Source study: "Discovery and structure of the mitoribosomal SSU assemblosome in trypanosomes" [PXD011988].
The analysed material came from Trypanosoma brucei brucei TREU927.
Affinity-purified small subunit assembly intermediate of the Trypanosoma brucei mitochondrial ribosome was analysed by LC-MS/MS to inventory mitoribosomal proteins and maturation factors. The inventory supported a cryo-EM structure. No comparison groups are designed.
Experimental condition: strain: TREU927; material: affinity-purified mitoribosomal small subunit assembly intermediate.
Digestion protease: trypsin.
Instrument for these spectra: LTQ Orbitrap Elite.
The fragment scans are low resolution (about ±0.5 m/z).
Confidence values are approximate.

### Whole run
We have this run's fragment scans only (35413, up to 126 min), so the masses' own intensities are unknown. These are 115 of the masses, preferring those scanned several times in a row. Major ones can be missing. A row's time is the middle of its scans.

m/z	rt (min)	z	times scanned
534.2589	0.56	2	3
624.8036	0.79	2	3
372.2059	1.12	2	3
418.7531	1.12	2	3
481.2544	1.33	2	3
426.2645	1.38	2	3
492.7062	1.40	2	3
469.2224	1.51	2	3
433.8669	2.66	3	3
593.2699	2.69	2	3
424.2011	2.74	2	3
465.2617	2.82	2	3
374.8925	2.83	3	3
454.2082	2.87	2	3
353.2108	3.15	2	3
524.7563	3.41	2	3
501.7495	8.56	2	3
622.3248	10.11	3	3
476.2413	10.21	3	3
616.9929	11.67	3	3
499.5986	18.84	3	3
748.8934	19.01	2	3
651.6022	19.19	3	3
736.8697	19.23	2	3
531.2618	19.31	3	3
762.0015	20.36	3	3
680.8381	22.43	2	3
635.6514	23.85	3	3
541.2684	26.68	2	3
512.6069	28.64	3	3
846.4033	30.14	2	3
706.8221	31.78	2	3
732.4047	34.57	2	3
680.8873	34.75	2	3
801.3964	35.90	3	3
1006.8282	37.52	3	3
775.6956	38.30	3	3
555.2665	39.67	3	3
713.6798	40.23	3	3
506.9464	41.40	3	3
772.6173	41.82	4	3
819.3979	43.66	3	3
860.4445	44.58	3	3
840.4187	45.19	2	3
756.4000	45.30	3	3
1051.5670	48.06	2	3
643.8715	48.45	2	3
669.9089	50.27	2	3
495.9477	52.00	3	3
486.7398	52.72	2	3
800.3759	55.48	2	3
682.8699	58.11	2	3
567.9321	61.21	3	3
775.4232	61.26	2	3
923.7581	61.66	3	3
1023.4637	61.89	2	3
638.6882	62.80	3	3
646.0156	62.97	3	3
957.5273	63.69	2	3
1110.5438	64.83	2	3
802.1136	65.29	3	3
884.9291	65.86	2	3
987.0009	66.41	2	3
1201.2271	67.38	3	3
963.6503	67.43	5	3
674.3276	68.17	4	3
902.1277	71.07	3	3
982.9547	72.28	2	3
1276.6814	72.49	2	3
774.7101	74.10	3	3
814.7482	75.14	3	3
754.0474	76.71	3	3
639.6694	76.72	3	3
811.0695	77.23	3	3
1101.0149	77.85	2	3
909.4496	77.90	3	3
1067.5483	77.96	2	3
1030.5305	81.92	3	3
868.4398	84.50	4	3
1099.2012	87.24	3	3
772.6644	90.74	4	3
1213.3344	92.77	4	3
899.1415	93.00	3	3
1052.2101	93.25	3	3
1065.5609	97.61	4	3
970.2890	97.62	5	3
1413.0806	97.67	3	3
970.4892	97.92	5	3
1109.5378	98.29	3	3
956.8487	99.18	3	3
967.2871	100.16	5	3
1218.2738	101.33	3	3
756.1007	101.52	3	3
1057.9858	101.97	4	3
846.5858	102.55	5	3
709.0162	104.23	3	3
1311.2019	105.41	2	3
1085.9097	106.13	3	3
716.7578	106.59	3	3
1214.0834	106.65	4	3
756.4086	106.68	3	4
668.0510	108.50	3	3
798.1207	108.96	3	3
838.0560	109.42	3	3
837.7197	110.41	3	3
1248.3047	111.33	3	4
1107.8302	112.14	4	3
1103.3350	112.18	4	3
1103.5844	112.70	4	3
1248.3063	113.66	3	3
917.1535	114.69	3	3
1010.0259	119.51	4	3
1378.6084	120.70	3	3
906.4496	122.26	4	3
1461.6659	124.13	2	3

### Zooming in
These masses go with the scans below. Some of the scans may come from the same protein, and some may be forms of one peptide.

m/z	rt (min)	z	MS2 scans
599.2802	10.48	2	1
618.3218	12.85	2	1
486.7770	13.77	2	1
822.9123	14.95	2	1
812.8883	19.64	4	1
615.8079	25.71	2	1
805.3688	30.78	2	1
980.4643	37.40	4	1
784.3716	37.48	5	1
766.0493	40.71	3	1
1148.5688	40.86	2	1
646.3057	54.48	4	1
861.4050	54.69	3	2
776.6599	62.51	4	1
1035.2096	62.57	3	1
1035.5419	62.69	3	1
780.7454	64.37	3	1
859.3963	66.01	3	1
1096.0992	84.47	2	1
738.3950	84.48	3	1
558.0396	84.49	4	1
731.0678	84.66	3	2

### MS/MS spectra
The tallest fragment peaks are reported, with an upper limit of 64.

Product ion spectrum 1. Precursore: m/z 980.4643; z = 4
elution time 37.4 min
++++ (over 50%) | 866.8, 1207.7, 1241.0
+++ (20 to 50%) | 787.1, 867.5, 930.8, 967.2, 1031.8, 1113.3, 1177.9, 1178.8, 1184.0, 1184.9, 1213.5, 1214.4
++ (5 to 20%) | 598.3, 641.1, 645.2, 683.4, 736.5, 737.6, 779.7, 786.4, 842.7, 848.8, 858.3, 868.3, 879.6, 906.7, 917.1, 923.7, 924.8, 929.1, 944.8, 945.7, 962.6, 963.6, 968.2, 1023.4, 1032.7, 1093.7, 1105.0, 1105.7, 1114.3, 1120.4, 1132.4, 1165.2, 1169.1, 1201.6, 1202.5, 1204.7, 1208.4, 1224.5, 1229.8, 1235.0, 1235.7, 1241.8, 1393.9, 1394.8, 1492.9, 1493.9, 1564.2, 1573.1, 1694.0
Best match: VVVAGVNMEHDELVAEYESNPYPHSSN[+0.9840]APHHAAFAK with an M+1 precursor, doubtful, 35% / VVVAGVNMEHDELVAEYESN[+0.9840]PYPHSSNAPHHAAFAK with an M+1 precursor, doubtful, 35% / VVVAGVNMEHDELVAEYESNPYPHSSNAPHHAAFAK with an M+2 precursor, doubtful, 10% / other, doubtful, 20%
Deamidation and a 13C precursor both add about 1 Da.
Ions assigned for the first candidate:
641.1,b(12)++
842.7,y(23)+++
866.8,y(16)++
967.2,y(18)++
1031.8,y(19)++
1093.7,b(20)++
1113.3,y(20)++
1165.2,y(31)+++
1169.1,y(21)-H2O++
1177.9,y(21)++ or y(32)-H2O+++
1184.0,y(32)+++
1204.7,y(22)-H2O++
1207.7,y(33)+++
1213.5,y(22)++
1241.0,y(34)+++
1393.9,b(13)
1394.8,b(13) M+1
1492.9,b(14)
1493.9,b(14) M+1

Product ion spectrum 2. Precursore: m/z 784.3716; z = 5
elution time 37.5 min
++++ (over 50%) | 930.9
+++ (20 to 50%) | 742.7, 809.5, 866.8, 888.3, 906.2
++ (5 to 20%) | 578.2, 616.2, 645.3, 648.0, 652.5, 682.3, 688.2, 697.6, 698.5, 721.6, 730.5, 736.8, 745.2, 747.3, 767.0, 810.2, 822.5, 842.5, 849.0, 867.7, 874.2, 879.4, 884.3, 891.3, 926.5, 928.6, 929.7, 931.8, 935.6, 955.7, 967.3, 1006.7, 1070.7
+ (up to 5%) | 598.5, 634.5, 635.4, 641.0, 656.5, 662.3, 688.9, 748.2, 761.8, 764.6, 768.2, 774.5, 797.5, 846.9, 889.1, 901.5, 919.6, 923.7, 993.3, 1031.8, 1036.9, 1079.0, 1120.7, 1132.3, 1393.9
Best match: not identified

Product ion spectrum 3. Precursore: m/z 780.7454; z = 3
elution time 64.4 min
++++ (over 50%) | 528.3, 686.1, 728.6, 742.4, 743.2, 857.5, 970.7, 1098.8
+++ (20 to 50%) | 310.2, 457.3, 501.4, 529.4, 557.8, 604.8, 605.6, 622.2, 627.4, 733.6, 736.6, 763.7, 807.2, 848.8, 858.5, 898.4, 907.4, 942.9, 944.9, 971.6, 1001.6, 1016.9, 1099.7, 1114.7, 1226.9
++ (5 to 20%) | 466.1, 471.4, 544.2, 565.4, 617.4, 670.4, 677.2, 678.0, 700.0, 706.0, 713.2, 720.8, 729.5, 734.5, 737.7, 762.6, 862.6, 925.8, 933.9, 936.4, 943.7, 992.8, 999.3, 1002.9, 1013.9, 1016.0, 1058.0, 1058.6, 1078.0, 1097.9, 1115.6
Best match: WQRPAQYAIQQLETVAFYK, confident, 99%
Ions assigned:
310.2,y(2)
457.3,y(3)
466.1,b(7)++
471.4,b(3)
501.4,b(8)++
528.3,y(4)
529.4,y(4) M+1
557.8,b(9)++
622.2,b(10)++
627.4,y(5)
670.4,y(11)++
686.1,b(11)++
706.0,y(12)++
728.6,y(6)
729.5,y(6) M+1
733.6,b(12)-H2O++
742.4,b(12)++
807.2,b(13)++
857.5,y(7)
858.5,y(7) M+1
907.4,b(15)++
942.9,b(16)++
970.7,y(8)
971.6,y(8) M+1
1001.6,b(8)
1013.9,y(17)++
1016.0,b(17)++
1078.0,y(18)++
1097.9,b(18)++
1098.8,y(9)
1099.7,y(9) M+1
1114.7,b(9)
1115.6,b(9) M+1
1226.9,y(10)

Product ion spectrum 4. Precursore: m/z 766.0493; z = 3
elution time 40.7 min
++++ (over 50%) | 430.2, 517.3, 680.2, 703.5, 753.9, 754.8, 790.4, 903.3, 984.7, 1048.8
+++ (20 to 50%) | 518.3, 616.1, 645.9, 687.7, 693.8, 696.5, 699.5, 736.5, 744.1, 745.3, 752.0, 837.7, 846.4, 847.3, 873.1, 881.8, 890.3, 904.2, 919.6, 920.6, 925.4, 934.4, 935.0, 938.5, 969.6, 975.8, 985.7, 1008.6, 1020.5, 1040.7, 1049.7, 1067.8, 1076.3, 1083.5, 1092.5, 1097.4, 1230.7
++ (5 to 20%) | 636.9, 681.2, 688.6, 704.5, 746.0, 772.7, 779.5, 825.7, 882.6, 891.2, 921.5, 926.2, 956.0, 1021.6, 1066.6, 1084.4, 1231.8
Best match: ISQYNFGQKPLTESWSPTGR, confident, 99%
Ions assigned:
430.2,y(4)
517.3,y(5)
518.3,y(5) M+1
616.1,y(11)++
680.2,y(12)++
699.5,y(18)+++
703.5,y(6)
704.5,y(6) M+1
744.1,y(13)++
753.9,b(13)++
772.7,y(14)++
790.4,y(7)
846.4,y(15)++
903.3,y(16)++
919.6,y(8)
920.6,y(8) M+1
934.4,b(16)++
938.5,b(8)
984.7,y(17)++
1020.5,y(9)
1021.6,y(9) M+1
1048.8,y(18)++
1066.6,b(9)
1092.5,y(19)++
1230.7,y(11)
1231.8,y(11) M+1

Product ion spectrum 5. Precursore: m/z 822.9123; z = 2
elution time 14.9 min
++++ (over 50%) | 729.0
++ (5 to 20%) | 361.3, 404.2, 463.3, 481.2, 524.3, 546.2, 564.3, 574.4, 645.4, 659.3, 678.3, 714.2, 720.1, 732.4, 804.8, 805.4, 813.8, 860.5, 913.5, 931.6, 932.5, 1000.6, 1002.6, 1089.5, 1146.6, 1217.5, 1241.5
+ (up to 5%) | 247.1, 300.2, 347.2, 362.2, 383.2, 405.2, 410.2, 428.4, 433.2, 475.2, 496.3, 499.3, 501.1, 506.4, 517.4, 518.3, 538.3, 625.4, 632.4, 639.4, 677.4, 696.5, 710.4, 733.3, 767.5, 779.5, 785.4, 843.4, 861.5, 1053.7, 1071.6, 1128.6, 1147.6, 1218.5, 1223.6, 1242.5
Best match: STPAAAGSAAQSAGIGEAK, confident, 99%
Ions assigned:
347.2,y(3)
404.2,y(4)
405.2,y(4) M+1
410.2,b(5)-H2O
428.4,b(5)
481.2,b(6)-H2O
517.4,y(5)
538.3,b(7)-H2O
574.4,y(6)
625.4,b(8)-H2O
645.4,y(7)
720.1,y(17)-H2O++
729.0,y(17)++
732.4,y(8)
733.3,y(8) M+1
767.5,b(10)-H2O
785.4,b(10)
843.4,y(9)-NH3
860.5,y(9)
861.5,y(9) M+1
931.6,y(10)
932.5,y(10) M+1
1000.6,b(12)
1002.6,y(11)
1089.5,y(12)
1146.6,y(13)
1147.6,y(13) M+1
1217.5,y(14)
1218.5,y(14) M+1
1223.6,b(15)-H2O
1241.5,b(15)
1242.5,b(15) M+1

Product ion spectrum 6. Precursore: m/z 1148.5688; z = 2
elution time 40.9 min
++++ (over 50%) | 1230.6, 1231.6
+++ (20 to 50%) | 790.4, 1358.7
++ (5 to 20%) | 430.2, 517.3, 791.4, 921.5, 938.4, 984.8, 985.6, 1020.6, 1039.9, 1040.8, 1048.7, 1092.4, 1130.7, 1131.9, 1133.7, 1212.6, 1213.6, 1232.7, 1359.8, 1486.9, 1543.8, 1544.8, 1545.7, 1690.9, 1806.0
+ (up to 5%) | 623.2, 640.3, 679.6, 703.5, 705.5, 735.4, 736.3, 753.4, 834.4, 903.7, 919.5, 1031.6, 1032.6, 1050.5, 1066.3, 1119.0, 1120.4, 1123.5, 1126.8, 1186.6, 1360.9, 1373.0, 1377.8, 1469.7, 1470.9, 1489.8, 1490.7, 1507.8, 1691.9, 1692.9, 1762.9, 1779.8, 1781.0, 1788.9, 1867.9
The same neutral mass as scan 4, in a different charge state and at about the same time. Shared peaks include that scan's y(5), y(6), y(7), y(8), y(9), y(11), y(18)++ and y(19)++.
Best match: ISQYNFGQKPLTESWSPTGR, confident, 99%
Ions assigned:
430.2,y(4)
517.3,y(5)
703.5,y(6)
735.4,b(6)-H2O
736.3,b(6)-NH3
753.4,b(6)
790.4,y(7)
791.4,y(7) M+1
919.5,y(8)
921.5,b(8)-NH3
938.4,b(8)
1020.6,y(9)
1048.7,y(18)++
1092.4,y(19)++
1212.6,y(11)-H2O
1230.6,y(11)
1231.6,y(11) M+1
1358.7,y(12)
1359.8,y(12) M+1
1377.8,b(12)
1469.7,y(13)-NH3
1470.9,y(13)-NH3 M+1
1486.9,y(13)
1489.8,b(13)-NH3
1490.7,b(13)-NH3 M+1
1543.8,y(14)
1544.8,y(14) M+1
1690.9,y(15)
1691.9,y(15) M+1
1762.9,b(15)-NH3
1779.8,b(15)
1781.0,b(15) M+1

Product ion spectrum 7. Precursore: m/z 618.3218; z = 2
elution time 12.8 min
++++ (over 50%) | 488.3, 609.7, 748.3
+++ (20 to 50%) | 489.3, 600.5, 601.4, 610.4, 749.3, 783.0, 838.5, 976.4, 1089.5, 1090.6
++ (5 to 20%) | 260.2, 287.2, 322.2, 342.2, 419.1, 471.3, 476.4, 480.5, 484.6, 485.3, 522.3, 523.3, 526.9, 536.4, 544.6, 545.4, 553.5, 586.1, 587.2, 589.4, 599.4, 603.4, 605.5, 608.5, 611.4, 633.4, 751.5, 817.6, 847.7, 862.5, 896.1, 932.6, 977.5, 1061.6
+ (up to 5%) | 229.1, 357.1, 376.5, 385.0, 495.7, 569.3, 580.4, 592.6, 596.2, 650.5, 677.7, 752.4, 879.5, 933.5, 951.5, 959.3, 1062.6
Best match: FRDTIDNNLK, confident, 99%
Ions assigned:
260.2,y(2)
287.2,b(2)-NH3
357.1,y(3)-NH3
419.1,b(3)
471.3,y(4)-NH3
488.3,y(4)
489.3,y(4) M+1
603.4,y(5)
609.7,parent-H2O++
633.4,b(5)
748.3,b(6)
749.3,b(6) M+1
817.6,y(7)
862.5,b(7)
932.6,y(8)
933.5,y(8) M+1
976.4,b(8)
977.5,b(8) M+1
1061.6,a(9)
1089.5,b(9)
1090.6,b(9) M+1

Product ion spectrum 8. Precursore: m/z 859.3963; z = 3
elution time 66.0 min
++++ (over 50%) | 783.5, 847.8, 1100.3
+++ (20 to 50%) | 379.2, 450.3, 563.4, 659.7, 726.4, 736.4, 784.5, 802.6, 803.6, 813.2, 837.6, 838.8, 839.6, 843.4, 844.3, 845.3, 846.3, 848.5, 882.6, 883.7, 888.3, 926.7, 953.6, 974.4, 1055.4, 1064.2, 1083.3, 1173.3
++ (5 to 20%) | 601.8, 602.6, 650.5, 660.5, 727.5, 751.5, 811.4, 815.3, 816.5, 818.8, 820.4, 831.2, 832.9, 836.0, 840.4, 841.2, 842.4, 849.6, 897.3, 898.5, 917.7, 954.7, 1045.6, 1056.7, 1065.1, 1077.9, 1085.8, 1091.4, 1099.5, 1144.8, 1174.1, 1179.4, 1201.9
Best match: EMC[+57.0215]TKPDMDTETAIAVGYLAFGR, fairly confident, 90%
Ions assigned:
379.2,y(3)
450.3,y(4)
563.4,y(5)
726.4,y(6)
727.5,y(6) M+1
783.5,y(7)
784.5,y(7) M+1
847.8,b(15)++
882.6,y(8)
883.7,y(8) M+1
953.6,y(9)
954.7,y(9) M+1
1064.2,b(19)++
1091.4,b(9)-NH3
1099.5,b(20)++
1173.3,b(21)++
1201.9,b(22)++

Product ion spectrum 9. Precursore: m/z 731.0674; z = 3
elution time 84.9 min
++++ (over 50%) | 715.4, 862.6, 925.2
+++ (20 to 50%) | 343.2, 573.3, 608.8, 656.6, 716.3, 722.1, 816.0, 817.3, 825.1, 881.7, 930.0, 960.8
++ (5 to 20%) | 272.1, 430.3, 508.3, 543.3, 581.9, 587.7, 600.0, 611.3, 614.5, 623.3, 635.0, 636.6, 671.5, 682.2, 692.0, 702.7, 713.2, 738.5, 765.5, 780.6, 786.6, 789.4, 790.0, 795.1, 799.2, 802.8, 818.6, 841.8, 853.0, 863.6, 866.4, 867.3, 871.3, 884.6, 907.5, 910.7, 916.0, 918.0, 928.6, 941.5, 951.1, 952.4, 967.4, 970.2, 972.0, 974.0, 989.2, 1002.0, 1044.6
Best match: RFDLNLLQDTIFTAISAPR, fairly confident, 90%
Ions assigned:
272.1,y(2)
343.2,y(3)
430.3,y(4)
543.3,y(5)
608.8,b(10)++
614.5,y(6)
715.4,y(7)
789.4,b(13)++
816.0,b(14)-H2O++
825.1,b(14)++
862.6,y(8)
863.6,y(8) M+1
881.7,b(15)++
925.2,b(16)++
960.8,b(17)++

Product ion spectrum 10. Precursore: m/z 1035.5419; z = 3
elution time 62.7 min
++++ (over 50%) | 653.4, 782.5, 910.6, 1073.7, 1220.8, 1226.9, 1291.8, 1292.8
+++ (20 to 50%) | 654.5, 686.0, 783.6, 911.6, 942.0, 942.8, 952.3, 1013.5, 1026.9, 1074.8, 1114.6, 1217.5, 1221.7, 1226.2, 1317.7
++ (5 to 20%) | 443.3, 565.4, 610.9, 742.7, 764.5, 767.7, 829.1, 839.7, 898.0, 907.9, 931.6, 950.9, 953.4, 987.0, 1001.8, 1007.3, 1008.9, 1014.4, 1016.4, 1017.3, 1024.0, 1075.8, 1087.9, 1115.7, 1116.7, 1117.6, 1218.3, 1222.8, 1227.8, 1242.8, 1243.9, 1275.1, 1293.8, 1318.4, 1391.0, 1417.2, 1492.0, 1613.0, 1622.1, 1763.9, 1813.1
Best match: WQRPAQYAIQQLETVAFYKEPLGNPR with an M+1 precursor, leaning, 70% / WQRPAQYAIQ[+0.9840]QLETVAFYKEPLGNPR, doubtful, 10% / WQRPAQYAIQQ[+0.9840]LETVAFYKEPLGNPR, doubtful, 5% / other, doubtful, 15%
Ions assigned for the first candidate:
443.3,y(4)
610.9,y(10)++
653.4,y(6)
654.5,y(6) M+1
686.0,b(11)++
742.7,b(12)++
764.5,y(7)-H2O
782.5,y(7)
783.6,y(7) M+1
898.0,b(15)-H2O++
910.6,y(8)
911.6,y(8) M+1
931.6,y(16)++
942.8,b(16)++
1007.3,b(17)-H2O++
1016.4,b(17)++
1073.7,y(9)
1074.8,y(9) M+1
1087.9,y(19)++
1114.6,b(9)
1115.7,b(9) M+1
1220.8,y(10)
1221.7,y(10) M+1
1226.2,b(20)++
1242.8,b(10)
1243.9,b(10) M+1
1275.1,b(21)++
1291.8,y(11)
1292.8,y(11) M+1
1492.0,y(13)
1613.0,b(13)
1813.1,b(15)

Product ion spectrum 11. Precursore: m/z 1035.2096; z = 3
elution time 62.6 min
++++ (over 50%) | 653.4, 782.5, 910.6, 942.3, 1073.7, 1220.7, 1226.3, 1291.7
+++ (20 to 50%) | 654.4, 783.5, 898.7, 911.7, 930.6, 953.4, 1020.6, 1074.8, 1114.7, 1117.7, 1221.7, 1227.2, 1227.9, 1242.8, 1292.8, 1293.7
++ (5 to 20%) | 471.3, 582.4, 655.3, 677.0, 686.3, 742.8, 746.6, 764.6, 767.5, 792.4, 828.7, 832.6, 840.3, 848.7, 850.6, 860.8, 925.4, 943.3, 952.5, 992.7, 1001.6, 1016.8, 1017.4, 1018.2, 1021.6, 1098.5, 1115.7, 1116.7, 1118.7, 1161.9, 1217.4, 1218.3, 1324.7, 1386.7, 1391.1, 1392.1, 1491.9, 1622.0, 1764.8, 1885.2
Relative to scan 3, this peptide measures about 763.39 Da heavier. Recurring here: that scan's b(3), b(8), b(9), b(11)++ and b(12)++. Moved by the same mass: that scan's y(2) to 1073.7 (y(9) here), y(3) to 1220.7 (y(10) here), y(4) to 1291.7 (y(11) here), y(6) to 1491.9 (y(13) here).
Best match: WQRPAQYAIQQLETVAFYKEPLGNPR, confident, 99%
Ions assigned:
471.3,b(3)
653.4,y(6)
654.4,y(6) M+1
686.3,b(11)++
742.8,b(12)++
746.6,y(13)++
767.5,b(6)
782.5,y(7)
783.5,y(7) M+1
848.7,b(14)-H2O++
910.6,y(8)
911.7,y(8) M+1
930.6,b(7) or y(24)+++
1001.6,b(8)
1073.7,y(9)
1074.8,y(9) M+1
1114.7,b(9)
1115.7,b(9) M+1
1161.9,b(19)++
1217.4,b(20)-H2O++
1220.7,y(10)
1221.7,y(10) M+1
1226.3,b(20)++
1242.8,b(10)
1291.7,y(11)
1292.8,y(11) M+1
1491.9,y(13)

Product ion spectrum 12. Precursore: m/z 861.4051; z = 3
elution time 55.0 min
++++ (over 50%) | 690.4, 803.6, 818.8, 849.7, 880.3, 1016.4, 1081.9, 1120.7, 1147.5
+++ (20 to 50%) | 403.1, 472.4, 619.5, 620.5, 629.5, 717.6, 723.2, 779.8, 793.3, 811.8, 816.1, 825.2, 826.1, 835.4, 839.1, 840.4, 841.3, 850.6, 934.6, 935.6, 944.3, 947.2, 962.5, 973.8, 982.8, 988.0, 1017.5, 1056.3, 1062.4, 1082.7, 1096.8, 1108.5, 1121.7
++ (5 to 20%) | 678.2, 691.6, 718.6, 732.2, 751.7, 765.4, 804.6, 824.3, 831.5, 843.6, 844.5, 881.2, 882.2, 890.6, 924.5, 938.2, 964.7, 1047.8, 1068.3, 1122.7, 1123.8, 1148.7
Best match: EC[+57.0215]MMGSKPSLFGHGEMLAFPSLR, confident, 99%
Ions assigned:
472.4,y(4)
619.5,y(5)
629.5,y(11)++
690.4,y(6)
691.6,y(6) M+1
732.2,b(13)++
803.6,y(7)
804.6,y(7) M+1
816.1,b(15)-H2O++
818.8,y(22)+++
825.2,b(15)++
831.5,y(15)++
880.3,y(16)++
890.6,b(16)++
934.6,y(8)
935.6,y(8) M+1
938.2,b(17)-H2O++
944.3,y(17)++
947.2,b(17)++
982.8,b(18)++
1016.4,y(19)++
1056.3,b(19)++
1081.9,y(20)++
1120.7,y(10)
1121.7,y(10) M+1
1147.5,y(21)++

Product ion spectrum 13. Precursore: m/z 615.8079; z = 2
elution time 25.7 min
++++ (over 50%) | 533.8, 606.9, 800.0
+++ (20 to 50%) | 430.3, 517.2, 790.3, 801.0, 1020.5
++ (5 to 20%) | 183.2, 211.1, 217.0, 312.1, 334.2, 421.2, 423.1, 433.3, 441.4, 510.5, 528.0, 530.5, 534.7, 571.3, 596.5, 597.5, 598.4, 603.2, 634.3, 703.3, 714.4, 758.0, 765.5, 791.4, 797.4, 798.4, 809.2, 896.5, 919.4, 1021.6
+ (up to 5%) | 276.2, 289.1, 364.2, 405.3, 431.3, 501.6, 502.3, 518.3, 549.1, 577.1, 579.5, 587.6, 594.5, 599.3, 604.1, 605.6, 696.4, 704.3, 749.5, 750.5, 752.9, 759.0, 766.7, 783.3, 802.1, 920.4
Against scan 6, this peptide measures about 1065.52 Da lighter. The peaks in common include scan 6's y(4), y(5), y(6), y(7), y(8) and y(9). Moved by the same mass: that scan's b(12) to 312.1 (b(3) here), b(15) to 714.4 (b(6) here).
Best match: PLTESWSPTGR, confident, 99%
Ions assigned:
183.2,a(2)
211.1,b(2)
312.1,b(3)
423.1,b(4)-H2O
430.3,y(4)
431.3,y(4) M+1
517.2,y(5)
518.3,y(5) M+1
606.9,parent-H2O++
696.4,b(6)-H2O
703.3,y(6)
704.3,y(6) M+1
714.4,b(6)
783.3,b(7)-H2O
790.3,y(7)
791.4,y(7) M+1
919.4,y(8)
920.4,y(8) M+1
1020.5,y(9)
1021.6,y(9) M+1

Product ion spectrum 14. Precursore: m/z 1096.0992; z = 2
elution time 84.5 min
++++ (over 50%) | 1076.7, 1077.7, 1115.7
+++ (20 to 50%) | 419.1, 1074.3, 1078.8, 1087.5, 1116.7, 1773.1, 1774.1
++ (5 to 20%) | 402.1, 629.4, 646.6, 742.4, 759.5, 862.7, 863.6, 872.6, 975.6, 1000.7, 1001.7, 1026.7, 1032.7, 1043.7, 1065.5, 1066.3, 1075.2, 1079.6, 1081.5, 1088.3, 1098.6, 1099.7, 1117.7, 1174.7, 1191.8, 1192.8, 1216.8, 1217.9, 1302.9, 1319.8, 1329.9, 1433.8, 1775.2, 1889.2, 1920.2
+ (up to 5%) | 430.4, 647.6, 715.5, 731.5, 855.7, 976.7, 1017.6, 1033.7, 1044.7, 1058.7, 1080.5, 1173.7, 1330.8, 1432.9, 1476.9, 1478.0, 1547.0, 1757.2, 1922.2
Same neutral mass as scan 9, at another charge and at about the same time. Recurring here: that scan's y(4), y(7) and y(8).
Best match: RFDLNLLQDTIFTAISAPR, confident, 99%
Ions assigned:
419.1,b(3)
430.4,y(4)
629.4,b(5)-NH3
646.6,b(5)
715.5,y(7)
731.5,a(6)
742.4,b(6)-NH3
759.5,b(6)
855.7,b(7)-NH3
862.7,y(8)
872.6,b(7)
975.6,y(9)
976.7,y(9) M+1
1000.7,b(8)
1001.7,b(8) M+1
1058.7,y(10)-H2O
1076.7,y(10)
1077.7,y(10) M+1
1087.5,parent-H2O++
1098.6,b(9)-NH3
1099.7,b(9)-NH3 M+1
1115.7,b(9)
1116.7,b(9) M+1
1173.7,y(11)-H2O
1174.7,y(11)-NH3
1191.8,y(11)
1192.8,y(11) M+1
1216.8,b(10)
1217.9,b(10) M+1
1302.9,y(12)-NH3
1319.8,y(12)
1329.9,b(11)
1330.8,b(11) M+1
1432.9,y(13)
1476.9,b(12)
1478.0,b(12) M+1
1773.1,y(16)
1774.1,y(16) M+1
1920.2,b(17)

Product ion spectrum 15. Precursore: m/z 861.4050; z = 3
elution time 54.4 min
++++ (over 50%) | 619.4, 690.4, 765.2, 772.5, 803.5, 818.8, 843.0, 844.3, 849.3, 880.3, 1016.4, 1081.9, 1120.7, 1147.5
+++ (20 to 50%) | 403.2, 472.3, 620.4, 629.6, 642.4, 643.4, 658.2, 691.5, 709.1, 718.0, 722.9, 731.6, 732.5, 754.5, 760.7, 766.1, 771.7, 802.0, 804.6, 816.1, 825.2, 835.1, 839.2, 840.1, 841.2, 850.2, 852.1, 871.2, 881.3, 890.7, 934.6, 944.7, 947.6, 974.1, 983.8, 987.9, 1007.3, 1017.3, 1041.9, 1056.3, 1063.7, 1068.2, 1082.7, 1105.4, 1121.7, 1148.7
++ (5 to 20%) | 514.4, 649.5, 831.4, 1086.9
Same precursor as scan 12. Shared peaks include that scan's y(8), y(10), y(11)++, y(15)++, y(16)++, y(19)++, y(20)++ and y(21)++.
Best match: EC[+57.0215]MMGSKPSLFGHGEMLAFPSLR, confident, 99%
Ions assigned:
472.3,y(4)
619.4,y(5)
629.6,y(11)++
658.2,y(12)++
690.4,y(6)
691.5,y(6) M+1
731.6,y(13)++
760.7,b(14)++
803.5,y(7)
804.6,y(7) M+1
825.2,b(15)++
831.4,y(15)++
871.2,y(16)-H2O++
880.3,y(16)++
890.7,b(16)++
934.6,y(8)
987.9,y(18)++
1016.4,y(19)++
1056.3,b(19)++
1063.7,y(9)
1081.9,y(20)++
1120.7,y(10)
1121.7,y(10) M+1
1147.5,y(21)++

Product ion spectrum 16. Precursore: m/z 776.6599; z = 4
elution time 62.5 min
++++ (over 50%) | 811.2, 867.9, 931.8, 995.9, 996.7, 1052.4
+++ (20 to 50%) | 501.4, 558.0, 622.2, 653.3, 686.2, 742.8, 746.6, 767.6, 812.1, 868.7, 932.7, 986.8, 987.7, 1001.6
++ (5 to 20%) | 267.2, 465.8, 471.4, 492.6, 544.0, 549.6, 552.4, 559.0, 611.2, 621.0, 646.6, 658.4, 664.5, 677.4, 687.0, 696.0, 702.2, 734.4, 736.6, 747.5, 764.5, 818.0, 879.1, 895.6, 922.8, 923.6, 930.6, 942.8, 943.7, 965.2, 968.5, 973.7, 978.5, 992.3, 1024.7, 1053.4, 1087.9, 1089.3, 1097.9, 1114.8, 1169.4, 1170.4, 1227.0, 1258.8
Same neutral mass as scan 11, in a different charge state and at about the same time. The peaks in common include that scan's b(3), b(6), b(8), b(9), b(11)++, b(12)++, y(6) and y(13)++.
Best match: WQRPAQYAIQQLETVAFYKEPLGNPR, confident, 99%
Ions assigned:
465.8,b(7)++
471.4,b(3)
501.4,b(8)++
558.0,b(9)++
622.2,b(10)++
646.6,y(11)++
653.3,y(6)
686.2,b(11)++
696.0,y(12)++ or y(18)-H2O+++
742.8,b(12)++
746.6,y(13)++
764.5,y(7)-H2O
767.6,b(6)
811.2,y(14)++
818.0,b(20)+++
867.9,y(15)++
930.6,b(7)
931.8,y(16)++
942.8,b(16)++
995.9,y(17)++
1001.6,b(8)
1052.4,y(18)++
1087.9,y(19)++
1097.9,b(18)++
1114.8,b(9)
1169.4,y(20)++

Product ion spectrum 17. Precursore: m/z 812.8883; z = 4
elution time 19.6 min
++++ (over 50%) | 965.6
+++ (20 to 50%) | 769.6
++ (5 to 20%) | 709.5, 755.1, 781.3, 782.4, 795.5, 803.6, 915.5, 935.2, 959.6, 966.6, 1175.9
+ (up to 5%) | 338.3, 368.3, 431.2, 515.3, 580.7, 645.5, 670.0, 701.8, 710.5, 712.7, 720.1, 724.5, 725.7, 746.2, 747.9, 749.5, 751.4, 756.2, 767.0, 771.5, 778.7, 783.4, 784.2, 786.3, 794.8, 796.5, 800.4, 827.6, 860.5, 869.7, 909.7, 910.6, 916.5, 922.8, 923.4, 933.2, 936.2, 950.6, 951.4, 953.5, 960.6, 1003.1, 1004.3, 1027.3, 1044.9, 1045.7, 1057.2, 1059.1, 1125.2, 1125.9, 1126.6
Best match: GLGKPAFDITNEHSQYSGGELHEHEDRPK, confident, 99%
Ions assigned:
515.3,y(4)
769.6,b(8)-NH3
781.3,y(6)
782.4,y(6) M+1
786.3,b(8)
827.6,y(14)++
923.4,b(17)++
935.2,y(16)++
1125.2,y(19)++

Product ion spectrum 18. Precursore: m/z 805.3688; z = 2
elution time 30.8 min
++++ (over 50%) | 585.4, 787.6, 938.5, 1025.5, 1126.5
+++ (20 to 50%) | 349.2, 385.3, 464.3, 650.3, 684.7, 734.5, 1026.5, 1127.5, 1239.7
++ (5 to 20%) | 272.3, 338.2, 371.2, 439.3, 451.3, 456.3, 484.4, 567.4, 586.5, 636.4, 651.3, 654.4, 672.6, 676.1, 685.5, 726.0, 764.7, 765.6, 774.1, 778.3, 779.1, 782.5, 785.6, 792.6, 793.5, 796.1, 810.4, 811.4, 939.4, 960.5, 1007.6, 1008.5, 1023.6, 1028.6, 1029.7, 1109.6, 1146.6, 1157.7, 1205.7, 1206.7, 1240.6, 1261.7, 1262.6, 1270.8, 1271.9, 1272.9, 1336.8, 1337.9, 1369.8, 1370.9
Best match: AAVELTSQC[+57.0215]WDSSR, confident, 99%
Ions assigned:
349.2,y(3)
371.2,b(4)
456.3,a(5)
464.3,y(4)
484.4,b(5)
567.4,b(6)-H2O
585.4,b(6)
586.5,b(6) M+1
650.3,y(5)
651.3,y(5) M+1
654.4,b(7)-H2O
672.6,b(7)
734.5,y(12)++
782.5,b(8)-H2O
810.4,y(6)
811.4,y(6) M+1
938.5,y(7)
939.4,y(7) M+1
960.5,b(9)
1025.5,y(8)
1026.5,y(8) M+1
1126.5,y(9)
1127.5,y(9) M+1
1146.6,b(10)
1239.7,y(10)
1240.6,y(10) M+1
1261.7,b(11)
1262.6,b(11) M+1

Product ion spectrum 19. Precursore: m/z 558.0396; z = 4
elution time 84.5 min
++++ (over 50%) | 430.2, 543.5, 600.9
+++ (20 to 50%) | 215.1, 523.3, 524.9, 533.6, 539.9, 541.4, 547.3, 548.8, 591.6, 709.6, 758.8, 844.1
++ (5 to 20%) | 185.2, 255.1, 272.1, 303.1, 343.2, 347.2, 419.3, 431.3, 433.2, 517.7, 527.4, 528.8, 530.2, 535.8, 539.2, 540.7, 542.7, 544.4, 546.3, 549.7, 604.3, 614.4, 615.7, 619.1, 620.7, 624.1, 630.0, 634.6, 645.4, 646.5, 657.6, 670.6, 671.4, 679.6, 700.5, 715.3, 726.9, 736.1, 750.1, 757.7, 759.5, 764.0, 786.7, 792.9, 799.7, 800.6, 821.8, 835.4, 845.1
Compared with scan 14, the neutral mass is about 37.95 Da heavier. The peaks in common include scan 14's b(3), b(6), y(4) and y(7).
Best match: RFDLNLLQDTIFTAISAPR with a calcium ion in place of two protons (+37.947 Da) (unlocalised), fairly confident, 90%
Ions assigned:
255.1,y(2)-NH3
272.1,y(2)
343.2,y(3)
419.3,b(3)
430.2,y(4)
431.3,y(4) M+1
614.4,y(6)
679.6,y(12)++
715.3,y(7)
736.1,y(13)++
759.5,b(6)
792.9,y(14)++
844.1,b(14)++

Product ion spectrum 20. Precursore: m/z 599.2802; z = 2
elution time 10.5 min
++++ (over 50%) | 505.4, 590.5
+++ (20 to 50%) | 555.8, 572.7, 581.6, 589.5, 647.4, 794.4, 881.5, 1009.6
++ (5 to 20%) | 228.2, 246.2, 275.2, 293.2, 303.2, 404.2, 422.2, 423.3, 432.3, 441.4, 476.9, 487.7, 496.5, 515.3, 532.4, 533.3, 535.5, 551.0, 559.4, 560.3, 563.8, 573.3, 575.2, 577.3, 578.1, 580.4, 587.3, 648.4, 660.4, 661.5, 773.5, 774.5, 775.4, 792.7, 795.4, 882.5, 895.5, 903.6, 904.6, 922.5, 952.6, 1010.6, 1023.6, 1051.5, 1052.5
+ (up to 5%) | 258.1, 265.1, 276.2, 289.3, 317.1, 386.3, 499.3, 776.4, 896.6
Best match: STGASFSHFEK, confident, 99%
Ions assigned:
228.2,b(3)-H2O
246.2,b(3)
289.3,a(4)
317.1,b(4)
386.3,b(5)-H2O
404.2,b(5)
423.3,y(3)
441.4,y(7)++
476.9,y(8)++
496.5,y(9)-H2O++
505.4,y(9)++
533.3,b(6)-H2O
555.8,y(10)++
560.3,y(4)
590.5,parent-H2O++
647.4,y(5)
648.4,y(5) M+1
775.4,b(8)
794.4,y(6)
795.4,y(6) M+1
881.5,y(7)
882.5,y(7) M+1
922.5,b(9)
952.6,y(8)
1009.6,y(9)
1010.6,y(9) M+1
1023.6,a(10)
1051.5,b(10)
1052.5,b(10) M+1

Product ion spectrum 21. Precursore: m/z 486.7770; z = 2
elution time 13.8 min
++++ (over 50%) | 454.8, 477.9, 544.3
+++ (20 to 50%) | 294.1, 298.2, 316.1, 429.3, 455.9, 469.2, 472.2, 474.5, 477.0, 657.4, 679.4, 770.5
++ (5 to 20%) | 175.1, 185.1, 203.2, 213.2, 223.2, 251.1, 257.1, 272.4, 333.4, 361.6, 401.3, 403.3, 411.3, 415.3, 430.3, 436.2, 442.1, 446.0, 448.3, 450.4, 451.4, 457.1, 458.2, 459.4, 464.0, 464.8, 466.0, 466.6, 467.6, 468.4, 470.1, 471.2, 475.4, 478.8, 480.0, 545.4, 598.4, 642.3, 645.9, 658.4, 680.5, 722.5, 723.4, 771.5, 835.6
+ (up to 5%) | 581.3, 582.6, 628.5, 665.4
Best match: TTLLPNGTR, fairly confident, 95%
Ions assigned:
175.1,y(1) or a(2)
185.1,b(2)-H2O
203.2,b(2)
298.2,b(3)-H2O
316.1,b(3)
401.3,a(4)
411.3,b(4)-H2O
429.3,b(4)
430.3,b(4) M+1
477.9,parent-H2O++
544.3,y(5)
545.4,y(5) M+1
657.4,y(6)
658.4,y(6) M+1
679.4,b(7)-H2O
770.5,y(7)
771.5,y(7) M+1

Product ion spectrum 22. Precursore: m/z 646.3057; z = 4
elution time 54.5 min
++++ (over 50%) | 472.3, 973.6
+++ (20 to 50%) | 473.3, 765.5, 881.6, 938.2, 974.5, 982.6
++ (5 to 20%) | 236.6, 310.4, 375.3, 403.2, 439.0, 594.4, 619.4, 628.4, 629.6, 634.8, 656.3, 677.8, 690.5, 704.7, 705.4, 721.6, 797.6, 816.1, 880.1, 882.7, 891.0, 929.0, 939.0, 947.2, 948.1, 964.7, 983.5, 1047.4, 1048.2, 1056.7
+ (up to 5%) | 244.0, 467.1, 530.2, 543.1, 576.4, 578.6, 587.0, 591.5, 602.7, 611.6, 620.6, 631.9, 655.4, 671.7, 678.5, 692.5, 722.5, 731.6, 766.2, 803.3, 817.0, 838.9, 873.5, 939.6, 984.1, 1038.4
Same neutral mass as scan 12, in a different charge state and at about the same time. Shared peaks include scan 12's b(17)++, b(18)++, y(4), y(5), y(6) and y(16)++.
Best match: EC[+57.0215]MMGSKPSLFGHGEMLAFPSLR, confident, 99%
Ions assigned:
236.6,y(4)++
375.3,y(3)
403.2,b(3)-H2O
472.3,y(4)
473.3,y(4) M+1
619.4,y(5)
620.6,y(5) M+1
634.8,b(11)++
677.8,y(19)+++
690.5,y(6)
704.7,b(19)+++
721.6,y(20)+++
731.6,y(13)++
765.5,y(21)+++
816.1,b(15)-H2O++
880.1,y(16)++
881.6,b(16)-H2O++
938.2,b(17)-H2O++
947.2,b(17)++
973.6,b(18)-H2O++
982.6,b(18)++
1047.4,b(19)-H2O++ or b(19)-NH3++

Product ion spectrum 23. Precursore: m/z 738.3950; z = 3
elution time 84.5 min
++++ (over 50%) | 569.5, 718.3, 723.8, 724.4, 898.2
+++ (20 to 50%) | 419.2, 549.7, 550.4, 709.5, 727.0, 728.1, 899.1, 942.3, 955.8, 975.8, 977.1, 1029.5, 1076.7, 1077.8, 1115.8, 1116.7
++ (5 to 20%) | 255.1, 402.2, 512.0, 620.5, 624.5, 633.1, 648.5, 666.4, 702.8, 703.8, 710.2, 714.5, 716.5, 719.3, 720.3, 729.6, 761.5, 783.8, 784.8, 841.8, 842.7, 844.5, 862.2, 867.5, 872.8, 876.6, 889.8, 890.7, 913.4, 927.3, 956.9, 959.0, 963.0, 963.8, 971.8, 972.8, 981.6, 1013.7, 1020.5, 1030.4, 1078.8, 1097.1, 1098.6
Best match: RFDLNLLQDTIFTAISAPR, carrying a sodium ion in place of a proton (+21.982 Da) at an undetermined site, fairly confident, 90%
Ions assigned:
255.1,y(2)-NH3
402.2,b(3)-NH3
419.2,b(3)
569.5,b(9)++
841.8,y(15)++
844.5,y(8)-H2O or a(7)
898.2,y(16)++
955.8,y(17)++
971.8,b(17)++
1029.5,y(18)++
1076.7,y(10)

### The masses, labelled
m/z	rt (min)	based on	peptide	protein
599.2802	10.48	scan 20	STGASFSHFEK	Mitochondrial processing peptidase alpha subunit, putative (Q386B6)
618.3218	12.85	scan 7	FRDTIDNNLK	Mitochondrial processing peptidase alpha subunit, putative (Q386B6)
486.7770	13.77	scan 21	TTLLPNGTR	Mitochondrial processing peptidase alpha subunit, putative (Q386B6)
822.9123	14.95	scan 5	STPAAAGSAAQSAGIGEAK	Mitochondrial processing peptidase alpha subunit, putative (Q386B6)
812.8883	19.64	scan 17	GLGKPAFDITNEHSQYSGGELHEHEDRPK	Mitochondrial processing peptidase alpha subunit, putative (Q386B6)
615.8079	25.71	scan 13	PLTESWSPTGR	Mitochondrial processing peptidase alpha subunit, putative (Q386B6)
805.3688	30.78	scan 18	AAVELTSQC[+57.0215]WDSSR	Mitochondrial processing peptidase alpha subunit, putative (Q386B6)
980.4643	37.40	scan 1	VVVAGVNMEHDELVAEYESNPYPHSSN[+0.9840]APHHAAFAK with an M+1 precursor (uncertain)	Mitochondrial processing peptidase alpha subunit, putative (Q386B6)
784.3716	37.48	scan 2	unassigned	-
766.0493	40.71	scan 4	ISQYNFGQKPLTESWSPTGR	Mitochondrial processing peptidase alpha subunit, putative (Q386B6)
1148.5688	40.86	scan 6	ISQYNFGQKPLTESWSPTGR	Mitochondrial processing peptidase alpha subunit, putative (Q386B6)
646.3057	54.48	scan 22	EC[+57.0215]MMGSKPSLFGHGEMLAFPSLR	Mitochondrial processing peptidase alpha subunit, putative (Q386B6)
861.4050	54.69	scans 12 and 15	EC[+57.0215]MMGSKPSLFGHGEMLAFPSLR	Mitochondrial processing peptidase alpha subunit, putative (Q386B6)
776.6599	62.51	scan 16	WQRPAQYAIQQLETVAFYKEPLGNPR	Mitochondrial processing peptidase alpha subunit, putative (Q386B6)
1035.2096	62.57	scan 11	WQRPAQYAIQQLETVAFYKEPLGNPR	Mitochondrial processing peptidase alpha subunit, putative (Q386B6)
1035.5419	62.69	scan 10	WQRPAQYAIQQLETVAFYKEPLGNPR with an M+1 precursor (modification uncertain)	Mitochondrial processing peptidase alpha subunit, putative (Q386B6)
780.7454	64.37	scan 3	WQRPAQYAIQQLETVAFYK	Mitochondrial processing peptidase alpha subunit, putative (Q386B6)
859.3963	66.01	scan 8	EMC[+57.0215]TKPDMDTETAIAVGYLAFGR	Mitochondrial processing peptidase alpha subunit, putative (Q386B6)
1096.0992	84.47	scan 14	RFDLNLLQDTIFTAISAPR	Mitochondrial processing peptidase alpha subunit, putative (Q386B6)
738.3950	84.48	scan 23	RFDLNLLQDTIFTAISAPR with a sodium ion in place of a proton (+21.982 Da); the site is not settled	Mitochondrial processing peptidase alpha subunit, putative (Q386B6)
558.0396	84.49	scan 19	RFDLNLLQDTIFTAISAPR with a calcium ion in place of two protons (+37.947 Da); the site is not settled	Mitochondrial processing peptidase alpha subunit, putative (Q386B6)
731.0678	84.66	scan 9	RFDLNLLQDTIFTAISAPR	Mitochondrial processing peptidase alpha subunit, putative (Q386B6)

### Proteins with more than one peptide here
- Scans 1, 3, 4, 5, 6, 7, 8, 9, 10, 11, 12, 13, 14, 15, 16, 17, 18, 19, 20, 21, 22 and 23: 14 peptides of Mitochondrial processing peptidase alpha subunit, putative (Tb11.02.1480, Q386B6). These scans cover residues 21-68, 125-135, 164-182, 191-200, 204-229, 257-344, 434-447 and 492-514 of its 518 residues.